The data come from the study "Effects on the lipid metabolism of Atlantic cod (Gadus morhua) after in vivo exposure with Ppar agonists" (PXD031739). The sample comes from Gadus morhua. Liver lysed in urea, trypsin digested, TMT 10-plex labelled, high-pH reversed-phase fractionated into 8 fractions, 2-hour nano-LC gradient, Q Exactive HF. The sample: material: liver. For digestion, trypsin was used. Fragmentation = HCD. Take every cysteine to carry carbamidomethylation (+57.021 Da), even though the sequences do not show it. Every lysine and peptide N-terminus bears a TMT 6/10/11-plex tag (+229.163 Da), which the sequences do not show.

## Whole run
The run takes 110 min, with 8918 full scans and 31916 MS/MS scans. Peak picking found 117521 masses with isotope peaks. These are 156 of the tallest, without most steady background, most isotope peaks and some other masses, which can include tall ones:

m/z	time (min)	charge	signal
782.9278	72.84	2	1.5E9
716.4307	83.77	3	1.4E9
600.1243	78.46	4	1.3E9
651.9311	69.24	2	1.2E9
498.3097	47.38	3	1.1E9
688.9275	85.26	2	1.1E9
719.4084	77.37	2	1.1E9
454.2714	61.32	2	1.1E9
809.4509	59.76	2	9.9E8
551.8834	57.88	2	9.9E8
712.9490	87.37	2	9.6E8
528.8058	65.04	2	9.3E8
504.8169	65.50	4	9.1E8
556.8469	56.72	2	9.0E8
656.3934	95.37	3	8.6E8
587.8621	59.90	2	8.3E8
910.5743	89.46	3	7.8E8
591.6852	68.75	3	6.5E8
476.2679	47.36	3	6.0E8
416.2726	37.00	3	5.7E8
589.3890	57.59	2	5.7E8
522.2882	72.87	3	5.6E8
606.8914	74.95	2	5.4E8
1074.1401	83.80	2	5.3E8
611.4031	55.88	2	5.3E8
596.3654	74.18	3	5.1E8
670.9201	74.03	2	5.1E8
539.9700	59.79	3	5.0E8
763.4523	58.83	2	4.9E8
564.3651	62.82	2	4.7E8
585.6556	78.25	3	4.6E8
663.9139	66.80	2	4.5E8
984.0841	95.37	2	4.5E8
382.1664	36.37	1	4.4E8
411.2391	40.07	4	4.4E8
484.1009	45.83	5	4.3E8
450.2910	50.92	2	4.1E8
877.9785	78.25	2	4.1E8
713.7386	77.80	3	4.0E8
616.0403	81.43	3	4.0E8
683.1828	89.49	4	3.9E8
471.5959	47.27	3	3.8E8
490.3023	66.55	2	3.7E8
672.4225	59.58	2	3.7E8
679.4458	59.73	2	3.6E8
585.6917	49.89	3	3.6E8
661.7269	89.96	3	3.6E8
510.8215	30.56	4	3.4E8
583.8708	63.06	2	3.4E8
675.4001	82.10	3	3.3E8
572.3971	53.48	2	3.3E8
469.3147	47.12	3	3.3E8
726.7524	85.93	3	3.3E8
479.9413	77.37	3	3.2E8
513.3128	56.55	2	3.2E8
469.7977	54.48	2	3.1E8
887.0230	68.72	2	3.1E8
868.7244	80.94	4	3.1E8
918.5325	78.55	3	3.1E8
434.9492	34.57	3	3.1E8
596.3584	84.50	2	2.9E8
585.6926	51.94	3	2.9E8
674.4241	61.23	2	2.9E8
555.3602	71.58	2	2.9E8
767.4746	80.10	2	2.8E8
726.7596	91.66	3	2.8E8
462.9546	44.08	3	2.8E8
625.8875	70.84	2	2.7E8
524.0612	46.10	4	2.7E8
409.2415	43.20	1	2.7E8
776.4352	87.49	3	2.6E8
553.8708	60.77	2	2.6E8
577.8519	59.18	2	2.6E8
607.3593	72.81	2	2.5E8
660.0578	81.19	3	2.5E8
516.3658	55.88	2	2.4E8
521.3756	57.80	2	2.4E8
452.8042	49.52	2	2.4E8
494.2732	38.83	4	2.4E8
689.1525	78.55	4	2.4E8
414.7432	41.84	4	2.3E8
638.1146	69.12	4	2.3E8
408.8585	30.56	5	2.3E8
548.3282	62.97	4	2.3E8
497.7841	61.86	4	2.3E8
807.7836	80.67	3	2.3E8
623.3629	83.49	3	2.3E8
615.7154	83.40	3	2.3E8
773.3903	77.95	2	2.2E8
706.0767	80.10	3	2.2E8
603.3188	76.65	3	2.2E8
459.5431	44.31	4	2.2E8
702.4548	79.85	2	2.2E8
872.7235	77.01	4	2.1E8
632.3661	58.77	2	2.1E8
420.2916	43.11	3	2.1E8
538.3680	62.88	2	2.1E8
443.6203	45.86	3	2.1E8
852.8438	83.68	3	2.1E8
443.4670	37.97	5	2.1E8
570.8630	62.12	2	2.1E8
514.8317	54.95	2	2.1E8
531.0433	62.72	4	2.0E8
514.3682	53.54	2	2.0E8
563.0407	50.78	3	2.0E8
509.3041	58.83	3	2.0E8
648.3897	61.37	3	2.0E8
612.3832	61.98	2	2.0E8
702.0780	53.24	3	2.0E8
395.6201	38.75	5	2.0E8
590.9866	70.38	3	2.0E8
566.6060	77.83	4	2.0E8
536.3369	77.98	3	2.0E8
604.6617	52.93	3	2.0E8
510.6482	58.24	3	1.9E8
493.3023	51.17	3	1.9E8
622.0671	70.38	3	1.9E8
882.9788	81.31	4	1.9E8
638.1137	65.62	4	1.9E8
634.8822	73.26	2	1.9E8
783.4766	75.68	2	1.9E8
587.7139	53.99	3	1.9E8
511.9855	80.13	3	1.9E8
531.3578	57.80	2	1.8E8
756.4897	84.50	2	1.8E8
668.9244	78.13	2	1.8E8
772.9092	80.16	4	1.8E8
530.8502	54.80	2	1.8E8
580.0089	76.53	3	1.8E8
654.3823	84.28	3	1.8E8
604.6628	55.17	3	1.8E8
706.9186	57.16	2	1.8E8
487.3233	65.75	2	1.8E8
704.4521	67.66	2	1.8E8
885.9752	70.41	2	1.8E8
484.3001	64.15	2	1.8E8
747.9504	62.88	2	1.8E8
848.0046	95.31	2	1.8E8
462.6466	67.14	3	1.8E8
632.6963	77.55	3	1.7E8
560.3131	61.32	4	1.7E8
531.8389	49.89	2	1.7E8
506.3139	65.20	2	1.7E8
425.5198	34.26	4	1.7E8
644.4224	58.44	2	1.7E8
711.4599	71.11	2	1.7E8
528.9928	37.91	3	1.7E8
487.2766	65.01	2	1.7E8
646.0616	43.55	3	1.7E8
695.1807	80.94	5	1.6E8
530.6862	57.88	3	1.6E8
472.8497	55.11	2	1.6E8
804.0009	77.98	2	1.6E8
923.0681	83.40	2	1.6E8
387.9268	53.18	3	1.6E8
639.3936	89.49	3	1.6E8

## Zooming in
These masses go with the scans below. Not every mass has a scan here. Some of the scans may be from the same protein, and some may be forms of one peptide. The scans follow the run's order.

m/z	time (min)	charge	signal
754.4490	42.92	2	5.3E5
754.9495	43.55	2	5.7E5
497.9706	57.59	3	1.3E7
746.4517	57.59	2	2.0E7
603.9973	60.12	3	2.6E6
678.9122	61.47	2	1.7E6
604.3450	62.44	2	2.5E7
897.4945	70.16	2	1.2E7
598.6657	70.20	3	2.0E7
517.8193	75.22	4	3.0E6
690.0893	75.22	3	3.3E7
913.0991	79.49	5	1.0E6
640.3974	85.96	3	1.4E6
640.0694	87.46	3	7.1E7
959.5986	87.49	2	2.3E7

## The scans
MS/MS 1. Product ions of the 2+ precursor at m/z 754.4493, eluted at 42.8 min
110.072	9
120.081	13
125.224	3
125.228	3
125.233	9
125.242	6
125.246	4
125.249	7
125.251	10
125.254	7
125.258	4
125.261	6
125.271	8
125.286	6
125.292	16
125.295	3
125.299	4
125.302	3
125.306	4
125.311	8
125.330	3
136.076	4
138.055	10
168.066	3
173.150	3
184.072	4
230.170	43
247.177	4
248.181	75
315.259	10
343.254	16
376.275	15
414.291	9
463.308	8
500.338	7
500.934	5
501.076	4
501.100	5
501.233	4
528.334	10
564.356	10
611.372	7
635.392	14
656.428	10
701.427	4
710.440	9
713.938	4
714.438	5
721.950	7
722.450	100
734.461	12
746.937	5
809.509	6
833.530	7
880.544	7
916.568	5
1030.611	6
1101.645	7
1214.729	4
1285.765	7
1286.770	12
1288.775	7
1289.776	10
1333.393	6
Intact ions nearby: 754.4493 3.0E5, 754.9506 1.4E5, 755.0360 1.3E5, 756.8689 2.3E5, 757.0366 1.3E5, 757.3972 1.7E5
Top hit: LANM[+15.9949]VVATSK
How sure: firm, 99%
Not ruled out: nothing close
Fragment ions: y1 = 376.275 | y2 = 463.308 | y3 = 564.356 | y4 = 635.392 | y5 = 734.461 | y6 = 833.530 | b1 = 343.254 | b2 = 414.291 | b3 = 528.334 | y7-CH4SO = 916.568 | y8-CH4SO = 1030.611 | y9-CH4SO = 1101.645 | b4-CH4SO = 611.372 | b5-CH4SO = 710.440 | b6-CH4SO = 809.509 | b7-CH4SO = 880.544 | a1 = 315.259 | a3 = 500.338 | precursor-CH4SO++ = 722.450 | tag ion = 230.170

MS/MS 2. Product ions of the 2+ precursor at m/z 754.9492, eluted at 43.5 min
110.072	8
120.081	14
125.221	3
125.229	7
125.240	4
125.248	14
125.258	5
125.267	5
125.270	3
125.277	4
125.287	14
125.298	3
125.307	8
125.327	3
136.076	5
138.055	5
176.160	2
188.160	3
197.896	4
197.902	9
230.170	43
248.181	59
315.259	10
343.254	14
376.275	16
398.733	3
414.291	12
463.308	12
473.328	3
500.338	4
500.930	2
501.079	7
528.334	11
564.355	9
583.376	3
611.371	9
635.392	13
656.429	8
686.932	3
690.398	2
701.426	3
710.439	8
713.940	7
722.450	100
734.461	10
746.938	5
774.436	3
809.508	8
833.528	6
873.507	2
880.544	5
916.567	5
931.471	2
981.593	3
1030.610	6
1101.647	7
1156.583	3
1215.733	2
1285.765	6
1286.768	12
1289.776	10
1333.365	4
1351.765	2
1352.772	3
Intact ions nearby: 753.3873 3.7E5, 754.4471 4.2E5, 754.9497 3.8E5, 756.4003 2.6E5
Top hit: LANM[+15.9949]VVATSK selected as M+1
How sure: firm, 99%
Not ruled out: nothing close
Fragment ions: y1 = 376.275 | y2 = 463.308 | y3 = 564.355 | y4 = 635.392 | y5 = 734.461 | y6 = 833.528 | b1 = 343.254 | b2 = 414.291 | b3 = 528.334 | b5 = 774.436 | b6 = 873.507 | y7-CH4SO = 916.567 | y8-CH4SO = 1030.610 | y9-CH4SO = 1101.647 | b4-CH4SO = 611.371 | b5-CH4SO = 710.439 | b6-CH4SO = 809.508 | b7-CH4SO = 880.544 | b8-CH4SO = 981.593 | a1 = 315.259 | a3 = 500.338 | precursor-CH4SO++ = 722.450 | tag ion = 230.170

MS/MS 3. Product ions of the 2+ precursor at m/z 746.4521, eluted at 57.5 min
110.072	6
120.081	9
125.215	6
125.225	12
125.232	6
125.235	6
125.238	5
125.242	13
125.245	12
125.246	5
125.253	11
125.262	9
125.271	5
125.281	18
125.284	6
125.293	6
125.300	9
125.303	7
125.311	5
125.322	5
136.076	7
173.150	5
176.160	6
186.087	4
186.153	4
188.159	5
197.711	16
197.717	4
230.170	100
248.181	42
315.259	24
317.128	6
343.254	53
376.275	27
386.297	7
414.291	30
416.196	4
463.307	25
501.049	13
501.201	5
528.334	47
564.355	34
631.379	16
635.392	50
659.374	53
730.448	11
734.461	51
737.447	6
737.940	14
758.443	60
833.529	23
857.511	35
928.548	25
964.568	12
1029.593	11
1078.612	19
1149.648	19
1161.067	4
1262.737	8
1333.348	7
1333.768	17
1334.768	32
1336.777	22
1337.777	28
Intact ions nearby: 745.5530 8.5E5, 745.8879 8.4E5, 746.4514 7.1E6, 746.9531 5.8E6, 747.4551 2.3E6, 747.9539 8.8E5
Against scan 1, this peptide measures about 15.99 Da lighter. The peaks in common include scan 1's b2, b3, y1, y2, y3, y4, y5 and y6.
Top hit: LANMVVATSK
How sure: firm, 99%
Not ruled out: nothing close
Fragment ions: y1 = 376.275 | y2 = 463.307 | y3 = 564.355 | y4 = 635.392 | y5 = 734.461 | y6 = 833.529 | y7 = 964.568 | y8 = 1078.612 | y9 = 1149.648 | b1 = 343.254 | b2 = 414.291 | b3 = 528.334 | b4 = 659.374 | b5 = 758.443 | b6 = 857.511 | b7 = 928.548 | b8 = 1029.593 | a1 = 315.259 | a2 = 386.297 | a4 = 631.379 | a5 = 730.448 | precursor-H2O++ = 737.447 | precursor-NH3++ = 737.940 | internal AN = 186.087 | internal ANM = 317.128 | internal ANMV = 416.196 | tag ion = 230.170

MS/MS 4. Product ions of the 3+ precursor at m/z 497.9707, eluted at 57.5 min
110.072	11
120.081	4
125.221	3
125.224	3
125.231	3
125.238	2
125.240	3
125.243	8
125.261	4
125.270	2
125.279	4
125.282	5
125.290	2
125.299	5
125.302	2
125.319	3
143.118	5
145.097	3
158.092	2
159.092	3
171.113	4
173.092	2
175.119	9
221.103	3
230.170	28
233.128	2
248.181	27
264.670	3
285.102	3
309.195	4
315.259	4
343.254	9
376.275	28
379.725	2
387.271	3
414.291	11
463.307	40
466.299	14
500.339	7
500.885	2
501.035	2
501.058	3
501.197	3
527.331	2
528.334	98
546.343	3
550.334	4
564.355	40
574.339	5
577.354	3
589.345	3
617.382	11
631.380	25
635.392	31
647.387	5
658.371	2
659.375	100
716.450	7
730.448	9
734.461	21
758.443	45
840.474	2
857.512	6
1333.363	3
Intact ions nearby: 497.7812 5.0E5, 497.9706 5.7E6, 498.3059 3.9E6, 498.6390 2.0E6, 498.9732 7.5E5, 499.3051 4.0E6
Same neutral mass as scan 3, at another charge and at about the same time. Shared peaks include scan 3's b4, b5, b6, y1, y2, y3, y4 and y5.
Top hit: LANMVVATSK
How sure: firm, 99%
Not ruled out: nothing close
Fragment ions: y1 = 376.275 | y2 = 463.307 | y3 = 564.355 | y4 = 635.392 | y5 = 734.461 | b1 = 343.254 | b2 = 414.291 | b3 = 528.334 | b4 = 659.375 | b5 = 758.443 | b6 = 857.512 | y3-H2O = 546.343 | y4-H2O = 617.382 | y4-H2O++ = 309.195 | y5-H2O = 716.450 | a1 = 315.259 | a3 = 500.339 | a4 = 631.380 | a5 = 730.448 | internal VA-CO = 143.118 | internal AT-CO = 145.097 | internal VA = 171.113 | internal AT = 173.092 | tag ion = 230.170

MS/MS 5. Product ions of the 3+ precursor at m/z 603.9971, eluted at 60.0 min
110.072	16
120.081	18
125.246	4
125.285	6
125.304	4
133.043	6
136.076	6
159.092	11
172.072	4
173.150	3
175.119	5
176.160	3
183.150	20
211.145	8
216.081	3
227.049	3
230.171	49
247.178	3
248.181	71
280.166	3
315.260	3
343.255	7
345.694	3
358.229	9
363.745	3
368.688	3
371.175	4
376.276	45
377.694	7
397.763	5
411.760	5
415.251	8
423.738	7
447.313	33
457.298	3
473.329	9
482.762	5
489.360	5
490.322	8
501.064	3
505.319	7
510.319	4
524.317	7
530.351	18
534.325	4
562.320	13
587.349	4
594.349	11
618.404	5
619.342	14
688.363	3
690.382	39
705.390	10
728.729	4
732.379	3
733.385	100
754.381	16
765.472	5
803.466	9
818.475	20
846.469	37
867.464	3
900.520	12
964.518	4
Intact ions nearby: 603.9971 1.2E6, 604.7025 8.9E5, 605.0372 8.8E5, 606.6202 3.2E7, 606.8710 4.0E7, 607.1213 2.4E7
Top hit: QGFGNLPICM[+15.9949]AK
How sure: firm, 99%
Not ruled out: nothing close
Fragment ions: y1 = 376.276 | y2 = 447.313 | y3 = 594.349 | y4 = 754.381 | y4++ = 377.694 | y5 = 867.464 | y6 = 964.518 | y6++ = 482.762 | b1 = 358.229 | b2 = 415.251 | b3 = 562.320 | b4 = 619.342 | b5 = 733.385 | b6 = 846.469 | y3-CH4SO = 530.351 | y4-CH4SO = 690.382 | y4-CH4SO++ = 345.694 | y5-CH4SO = 803.466 | y6-CH4SO = 900.520 | a3 = 534.325 | a5 = 705.390 | a6 = 818.475 | internal GN = 172.072 | internal LP-CO = 183.150 | internal LP = 211.145 | internal PIC = 371.175 | immonium F = 120.081 | immonium C(cam) = 133.043 | tag ion = 230.171

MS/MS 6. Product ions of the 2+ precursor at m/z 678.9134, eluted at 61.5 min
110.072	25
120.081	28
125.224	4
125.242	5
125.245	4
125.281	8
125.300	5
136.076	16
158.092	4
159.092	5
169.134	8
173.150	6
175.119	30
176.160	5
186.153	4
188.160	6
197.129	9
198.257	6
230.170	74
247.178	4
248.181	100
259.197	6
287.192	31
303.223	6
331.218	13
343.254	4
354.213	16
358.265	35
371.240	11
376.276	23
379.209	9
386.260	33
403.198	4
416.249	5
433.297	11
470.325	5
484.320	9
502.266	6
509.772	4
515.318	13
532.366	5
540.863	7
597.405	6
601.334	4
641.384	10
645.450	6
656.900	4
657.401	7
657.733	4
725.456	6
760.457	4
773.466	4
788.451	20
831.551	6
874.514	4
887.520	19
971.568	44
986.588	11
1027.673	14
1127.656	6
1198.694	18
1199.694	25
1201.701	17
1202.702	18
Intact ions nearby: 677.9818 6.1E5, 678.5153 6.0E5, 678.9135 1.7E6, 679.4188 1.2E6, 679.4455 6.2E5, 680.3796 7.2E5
Top hit: GVPTGFVVPVR
How sure: firm, 99%
Not ruled out: nothing close
Fragment ions: y1 = 175.119 | y3 = 371.240 | y7 = 773.466 | y8 = 874.514 | y9 = 971.568 | b1 = 287.192 | b2 = 386.260 | b5 = 641.384 | b6 = 788.451 | b7 = 887.520 | b8 = 986.588 | y1-NH3 = 158.092 | y3-NH3 = 354.213 | a1 = 259.197 | a2 = 358.265 | a6 = 760.457 | internal PTGF = 403.198 | internal PTGFV = 502.266 | internal PTGFVV = 601.334 | immonium F = 120.081 | tag ion = 230.170

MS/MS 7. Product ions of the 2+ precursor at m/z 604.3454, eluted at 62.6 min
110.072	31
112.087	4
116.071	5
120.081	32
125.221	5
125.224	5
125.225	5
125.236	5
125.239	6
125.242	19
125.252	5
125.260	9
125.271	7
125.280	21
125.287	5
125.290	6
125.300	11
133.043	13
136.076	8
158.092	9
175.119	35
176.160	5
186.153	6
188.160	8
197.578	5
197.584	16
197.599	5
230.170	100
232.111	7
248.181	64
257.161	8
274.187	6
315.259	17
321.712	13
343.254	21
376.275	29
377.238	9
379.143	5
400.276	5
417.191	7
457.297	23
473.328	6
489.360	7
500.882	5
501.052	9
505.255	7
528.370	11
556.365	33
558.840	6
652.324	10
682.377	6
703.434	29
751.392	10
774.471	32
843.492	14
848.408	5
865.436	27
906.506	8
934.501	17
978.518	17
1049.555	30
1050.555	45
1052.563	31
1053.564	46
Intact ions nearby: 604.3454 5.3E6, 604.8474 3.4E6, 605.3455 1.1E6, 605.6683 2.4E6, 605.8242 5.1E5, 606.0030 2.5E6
Top hit: LNVFACVR
How sure: firm, 99%
Not ruled out: nothing close
Fragment ions: y1 = 175.119 | y2 = 274.187 | y4 = 505.255 | y5 = 652.324 | y6 = 751.392 | y7 = 865.436 | b1 = 343.254 | b2 = 457.297 | b3 = 556.365 | b4 = 703.434 | b5 = 774.471 | b6 = 934.501 | y1-NH3 = 158.092 | y2-NH3 = 257.161 | y3-NH3 = 417.191 | y7-NH3 = 848.408 | a1 = 315.259 | a3 = 528.370 | a6 = 906.506 | internal FAC = 379.143 | immonium R-NH3 = 112.087 | immonium F = 120.081 | immonium C(cam) = 133.043 | tag ion = 230.170

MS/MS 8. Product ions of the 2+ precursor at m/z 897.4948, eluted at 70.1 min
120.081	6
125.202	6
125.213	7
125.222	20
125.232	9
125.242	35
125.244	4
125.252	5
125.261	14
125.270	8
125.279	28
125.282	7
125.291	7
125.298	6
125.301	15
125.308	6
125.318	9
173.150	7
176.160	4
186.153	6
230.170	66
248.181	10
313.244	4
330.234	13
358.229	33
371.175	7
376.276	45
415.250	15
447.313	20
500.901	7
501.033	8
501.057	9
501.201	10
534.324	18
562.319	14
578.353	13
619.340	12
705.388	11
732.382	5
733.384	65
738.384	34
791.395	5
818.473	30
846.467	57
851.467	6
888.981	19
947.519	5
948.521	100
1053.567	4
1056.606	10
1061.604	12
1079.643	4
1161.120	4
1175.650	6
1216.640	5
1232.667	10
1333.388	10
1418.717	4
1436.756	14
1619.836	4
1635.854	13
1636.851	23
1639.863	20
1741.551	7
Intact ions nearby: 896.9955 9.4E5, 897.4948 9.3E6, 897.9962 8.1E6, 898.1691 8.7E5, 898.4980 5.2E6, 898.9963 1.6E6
Compared with scan 5, this peptide measures about 15.99 Da lighter. Shared peaks include scan 5's b1, b2, b3, b4, b5, b6, y1 and y2. Shifted by that mass: scan 5's y3 to 578.353, y4 to 738.384, y5 to 851.467, y6 to 948.521.
Top hit: QGFGNLPICMAK
How sure: firm, 99%
Not ruled out: nothing close
Fragment ions: y1 = 376.276 | y2 = 447.313 | y3 = 578.353 | y4 = 738.384 | y5 = 851.467 | y6 = 948.521 | y7 = 1061.604 | y8 = 1175.650 | y9 = 1232.667 | y11 = 1436.756 | b1 = 358.229 | b2 = 415.250 | b3 = 562.319 | b4 = 619.340 | b5 = 733.384 | b6 = 846.467 | b8 = 1056.606 | b9 = 1216.640 | b11 = 1418.717 | a1 = 330.234 | a3 = 534.324 | a5 = 705.388 | a6 = 818.473 | precursor-NH3++ = 888.981 | internal PIC = 371.175 | immonium F = 120.081 | tag ion = 230.170

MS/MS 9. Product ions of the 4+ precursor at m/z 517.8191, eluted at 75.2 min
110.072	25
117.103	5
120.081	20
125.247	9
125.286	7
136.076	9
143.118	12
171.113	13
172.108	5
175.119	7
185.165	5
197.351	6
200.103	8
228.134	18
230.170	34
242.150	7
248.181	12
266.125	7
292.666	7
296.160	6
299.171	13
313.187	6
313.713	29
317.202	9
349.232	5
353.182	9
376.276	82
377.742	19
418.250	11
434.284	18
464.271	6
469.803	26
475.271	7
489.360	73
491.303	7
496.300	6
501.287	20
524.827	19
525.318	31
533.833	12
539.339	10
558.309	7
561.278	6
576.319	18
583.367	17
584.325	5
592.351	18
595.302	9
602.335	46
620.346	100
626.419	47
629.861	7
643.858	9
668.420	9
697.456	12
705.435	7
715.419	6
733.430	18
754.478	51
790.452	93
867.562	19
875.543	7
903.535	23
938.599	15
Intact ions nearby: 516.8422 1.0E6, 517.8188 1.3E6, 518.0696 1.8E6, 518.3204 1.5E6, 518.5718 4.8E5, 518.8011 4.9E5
Top hit: STTTIGLVQALGAHLK
How sure: firm, 99%
Not ruled out: nothing close
Fragment ions: y1 = 376.276 | y2 = 489.360 | y3 = 626.419 | y3++ = 313.713 | y4 = 697.456 | y4++ = 349.232 | y5 = 754.478 | y5++ = 377.742 | y6 = 867.562 | y6++ = 434.284 | y7 = 938.599 | y7++ = 469.803 | y8++ = 533.833 | y9++ = 583.367 | y11++ = 668.420 | b1 = 317.202 | b2 = 418.250 | b4 = 620.346 | b5 = 733.430 | b6 = 790.452 | b7 = 903.535 | y8-NH3++ = 525.318 | b3-H2O = 501.287 | b4-H2O = 602.335 | b5-H2O = 715.419 | a3 = 491.303 | a4 = 592.351 | a5 = 705.435 | a7 = 875.543 | internal IG-CO = 143.118 | internal IG = 171.113 | internal QA-CO = 172.108 | internal QA = 200.103 | internal VQ = 228.134 | internal ALG = 242.150 | internal GAH = 266.125 | internal VQA = 299.171 | internal QAL = 313.187 | immonium H = 110.072 | tag ion = 230.170

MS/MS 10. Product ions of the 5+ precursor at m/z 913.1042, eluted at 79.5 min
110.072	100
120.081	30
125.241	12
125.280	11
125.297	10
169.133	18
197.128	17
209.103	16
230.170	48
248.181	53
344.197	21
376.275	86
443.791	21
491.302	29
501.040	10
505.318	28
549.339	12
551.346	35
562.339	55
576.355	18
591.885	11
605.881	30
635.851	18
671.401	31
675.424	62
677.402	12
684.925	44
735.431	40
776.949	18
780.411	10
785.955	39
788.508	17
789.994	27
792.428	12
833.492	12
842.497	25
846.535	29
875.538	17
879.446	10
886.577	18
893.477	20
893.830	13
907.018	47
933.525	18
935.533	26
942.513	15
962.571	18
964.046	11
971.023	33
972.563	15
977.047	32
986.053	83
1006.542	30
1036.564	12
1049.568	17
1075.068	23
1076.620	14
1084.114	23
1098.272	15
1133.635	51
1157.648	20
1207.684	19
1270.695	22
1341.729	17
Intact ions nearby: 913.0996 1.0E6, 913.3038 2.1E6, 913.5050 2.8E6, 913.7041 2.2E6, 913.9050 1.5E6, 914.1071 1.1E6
Top hit: DAIKPNLMQTLEGTPVFVHAGPFANIAHGNSSILADK
How sure: firm, 99%
Not ruled out: nothing close
Fragment ions: y1 = 376.275 | y2 = 491.302 | y3 = 562.339 | y4 = 675.424 | y5 = 788.508 | y6 = 875.538 | y7 = 962.571 | y8 = 1076.620 | y9 = 1133.635 | y10 = 1270.695 | y10++ = 635.851 | y11 = 1341.729 | y16++ = 942.513 | y17++ = 971.023 | y18++ = 1006.542 | y19++ = 1075.068 | b4 = 886.577 | b4++ = 443.791 | b6++ = 549.339 | b7++ = 605.881 | b8++ = 671.401 | b9++ = 735.431 | b10++ = 785.955 | b11++ = 842.497 | b12++ = 907.018 | b13++ = 935.533 | b14++ = 986.053 | b16++ = 1084.114 | b17++ = 1157.648 | b25+++ = 1036.564 | b10-H2O++ = 776.949 | b11-H2O++ = 833.492 | b14-H2O++ = 977.047 | internal PV-CO = 169.133 | internal PV = 197.128 | internal HA = 209.103 | internal PVF = 344.197 | immonium H = 110.072 | immonium F = 120.081 | tag ion = 230.170

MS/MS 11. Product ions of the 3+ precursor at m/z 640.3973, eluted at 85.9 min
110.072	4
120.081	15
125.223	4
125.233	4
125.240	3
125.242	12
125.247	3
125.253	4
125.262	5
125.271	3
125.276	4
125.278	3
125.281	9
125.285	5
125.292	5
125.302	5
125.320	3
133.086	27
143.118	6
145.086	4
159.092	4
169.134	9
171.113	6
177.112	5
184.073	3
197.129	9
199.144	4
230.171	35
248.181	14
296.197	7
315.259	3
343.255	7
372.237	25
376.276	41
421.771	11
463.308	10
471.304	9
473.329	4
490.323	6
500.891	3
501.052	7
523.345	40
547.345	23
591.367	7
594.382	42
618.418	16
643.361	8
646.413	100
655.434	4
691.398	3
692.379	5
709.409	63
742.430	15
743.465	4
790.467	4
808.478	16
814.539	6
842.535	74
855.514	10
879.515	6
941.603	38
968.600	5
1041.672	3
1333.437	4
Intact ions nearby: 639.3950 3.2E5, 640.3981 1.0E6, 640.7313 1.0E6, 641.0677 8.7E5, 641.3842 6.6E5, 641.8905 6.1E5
Top hit: LFGVPVVVAVN[+0.9840]AFK
How sure: firm, 99%
Not ruled out: nothing close
Fragment ions: y1 = 376.276 | y2 = 523.345 | y3 = 594.382 | y4 = 709.409 | y5 = 808.478 | y6 = 879.515 | b1 = 343.255 | b2 = 490.323 | b3 = 547.345 | b4 = 646.413 | b5 = 743.465 | b6 = 842.535 | b7 = 941.603 | y4-H2O = 691.398 | y4-NH3 = 692.379 | a1 = 315.259 | a4 = 618.418 | a6 = 814.539 | internal VA-CO = 143.118 | internal VP-CO = 169.134 | internal VA = 171.113 | internal VP = 197.129 | internal VV = 199.144 | internal VPV = 296.197 | immonium F = 120.081 | tag ion = 230.171

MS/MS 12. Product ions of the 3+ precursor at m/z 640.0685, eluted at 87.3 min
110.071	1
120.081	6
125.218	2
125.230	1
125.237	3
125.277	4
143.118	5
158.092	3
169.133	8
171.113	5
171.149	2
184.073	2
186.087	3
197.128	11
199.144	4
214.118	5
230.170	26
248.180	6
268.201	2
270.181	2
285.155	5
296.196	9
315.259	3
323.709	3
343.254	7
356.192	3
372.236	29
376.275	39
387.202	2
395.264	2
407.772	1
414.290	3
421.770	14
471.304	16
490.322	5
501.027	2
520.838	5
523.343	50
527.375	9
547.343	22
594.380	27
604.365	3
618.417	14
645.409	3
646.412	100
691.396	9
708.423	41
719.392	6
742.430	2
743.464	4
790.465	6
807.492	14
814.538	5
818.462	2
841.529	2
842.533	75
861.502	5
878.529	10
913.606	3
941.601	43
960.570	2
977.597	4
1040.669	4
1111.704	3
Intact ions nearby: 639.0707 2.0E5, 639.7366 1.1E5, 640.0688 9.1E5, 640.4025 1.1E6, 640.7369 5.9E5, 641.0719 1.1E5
Relative to scan 11, the neutral mass is about 0.99 Da lighter. Recurring here: scan 11's b3, b4, b5, b6, b7, y1, y2 and y3. Shifted by that mass: scan 11's y4 to 708.423, y5 to 807.492, y6 to 878.529.
Top hit: LFGVPVVVAVNAFK
How sure: firm, 99%
Not ruled out: nothing close
Fragment ions: y1 = 376.275 | y2 = 523.343 | y3 = 594.380 | y4 = 708.423 | y5 = 807.492 | y6 = 878.529 | y7 = 977.597 | b1 = 343.254 | b2 = 490.322 | b3 = 547.343 | b4 = 646.412 | b5 = 743.464 | b6 = 842.533 | b7 = 941.601 | b8 = 1040.669 | b9 = 1111.704 | y4-NH3 = 691.396 | y5-NH3 = 790.465 | y6-NH3 = 861.502 | y7-NH3 = 960.570 | a1 = 315.259 | a4 = 618.417 | a6 = 814.538 | a7 = 913.606 | internal VA-CO = 143.118 | internal NA-CO = 158.092 | internal VP-CO = 169.133 | internal VA = 171.113 | internal VV-CO = 171.149 | internal NA = 186.087 | internal VP = 197.128 | internal VV = 199.144 | internal VN = 214.118 | internal VVA = 270.181 | internal AVN = 285.155 | internal VPV = 296.196 | internal AVNA = 356.192 | internal VPVV = 395.264 | immonium F = 120.081 | tag ion = 230.170

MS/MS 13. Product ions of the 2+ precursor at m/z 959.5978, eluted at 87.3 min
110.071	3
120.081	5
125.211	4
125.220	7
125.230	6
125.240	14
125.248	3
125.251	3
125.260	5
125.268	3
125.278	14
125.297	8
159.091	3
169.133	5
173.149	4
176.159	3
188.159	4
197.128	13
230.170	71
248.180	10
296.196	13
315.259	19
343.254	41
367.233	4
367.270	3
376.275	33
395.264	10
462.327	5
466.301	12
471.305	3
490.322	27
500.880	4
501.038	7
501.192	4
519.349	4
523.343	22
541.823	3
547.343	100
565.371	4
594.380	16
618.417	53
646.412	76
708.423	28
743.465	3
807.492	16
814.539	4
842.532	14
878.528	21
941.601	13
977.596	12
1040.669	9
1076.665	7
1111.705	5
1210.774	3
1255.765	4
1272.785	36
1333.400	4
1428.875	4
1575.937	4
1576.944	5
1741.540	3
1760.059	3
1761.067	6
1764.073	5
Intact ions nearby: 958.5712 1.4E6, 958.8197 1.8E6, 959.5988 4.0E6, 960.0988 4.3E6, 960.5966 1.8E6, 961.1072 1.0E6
The same neutral mass as scan 12, at another charge and at about the same time. Shared peaks include that scan's b9, y1, y2, y3, y4, y5, y6 and y7.
Top hit: LFGVPVVVAVNAFK
How sure: firm, 99%
Not ruled out: nothing close
Fragment ions: y1 = 376.275 | y2 = 523.343 | y3 = 594.380 | y4 = 708.423 | y5 = 807.492 | y6 = 878.528 | y7 = 977.596 | y8 = 1076.665 | y10 = 1272.785 | y12 = 1428.875 | y13 = 1575.937 | b1 = 343.254 | b2 = 490.322 | b3 = 547.343 | b4 = 646.412 | b5 = 743.465 | b6 = 842.532 | b7 = 941.601 | b8 = 1040.669 | b9 = 1111.705 | b10 = 1210.774 | y10-NH3 = 1255.765 | a1 = 315.259 | a2 = 462.327 | a3 = 519.349 | a4 = 618.417 | a6 = 814.539 | internal VP-CO = 169.133 | internal VP = 197.128 | internal VPV = 296.196 | internal VPVV = 395.264 | internal PVVVA = 466.301 | internal PVVVAV = 565.371 | immonium F = 120.081 | tag ion = 230.170 | y13 iso1 = 1576.944

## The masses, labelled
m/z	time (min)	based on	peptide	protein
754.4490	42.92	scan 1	LANM[+15.9949]VVATSK	mthfd1b
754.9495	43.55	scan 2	LANM[+15.9949]VVATSK selected as M+1	mthfd1b
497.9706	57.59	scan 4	LANMVVATSK	mthfd1b
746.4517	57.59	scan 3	LANMVVATSK	mthfd1b
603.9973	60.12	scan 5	QGFGNLPICM[+15.9949]AK	mthfd1b
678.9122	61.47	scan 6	GVPTGFVVPVR	mthfd1b
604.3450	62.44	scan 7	LNVFACVR	mthfd1b
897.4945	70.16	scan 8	QGFGNLPICMAK	mthfd1b
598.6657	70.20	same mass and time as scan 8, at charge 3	QGFGNLPICMAK	mthfd1b
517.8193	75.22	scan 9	STTTIGLVQALGAHLK	mthfd1b
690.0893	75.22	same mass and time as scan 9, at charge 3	STTTIGLVQALGAHLK	mthfd1b
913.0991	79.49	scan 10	DAIKPNLMQTLEGTPVFVHAGPFANIAHGNSSILADK	mthfd1b
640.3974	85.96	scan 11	LFGVPVVVAVN[+0.9840]AFK	mthfd1b
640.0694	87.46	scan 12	LFGVPVVVAVNAFK	mthfd1b
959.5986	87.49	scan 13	LFGVPVVVAVNAFK	mthfd1b

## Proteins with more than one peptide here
- Scans 1, 2, 3, 4, 5, 6, 7, 8, 9, 10, 11, 12 and 13: 7 peptides of C-1-tetrahydrofolate synthase, cytoplasmic (mthfd1b, A0A8C5A140). These scans cover residues 386-409, 585-594, 616-652, 746-759, 854-865 and 878-888 of its 934 residues.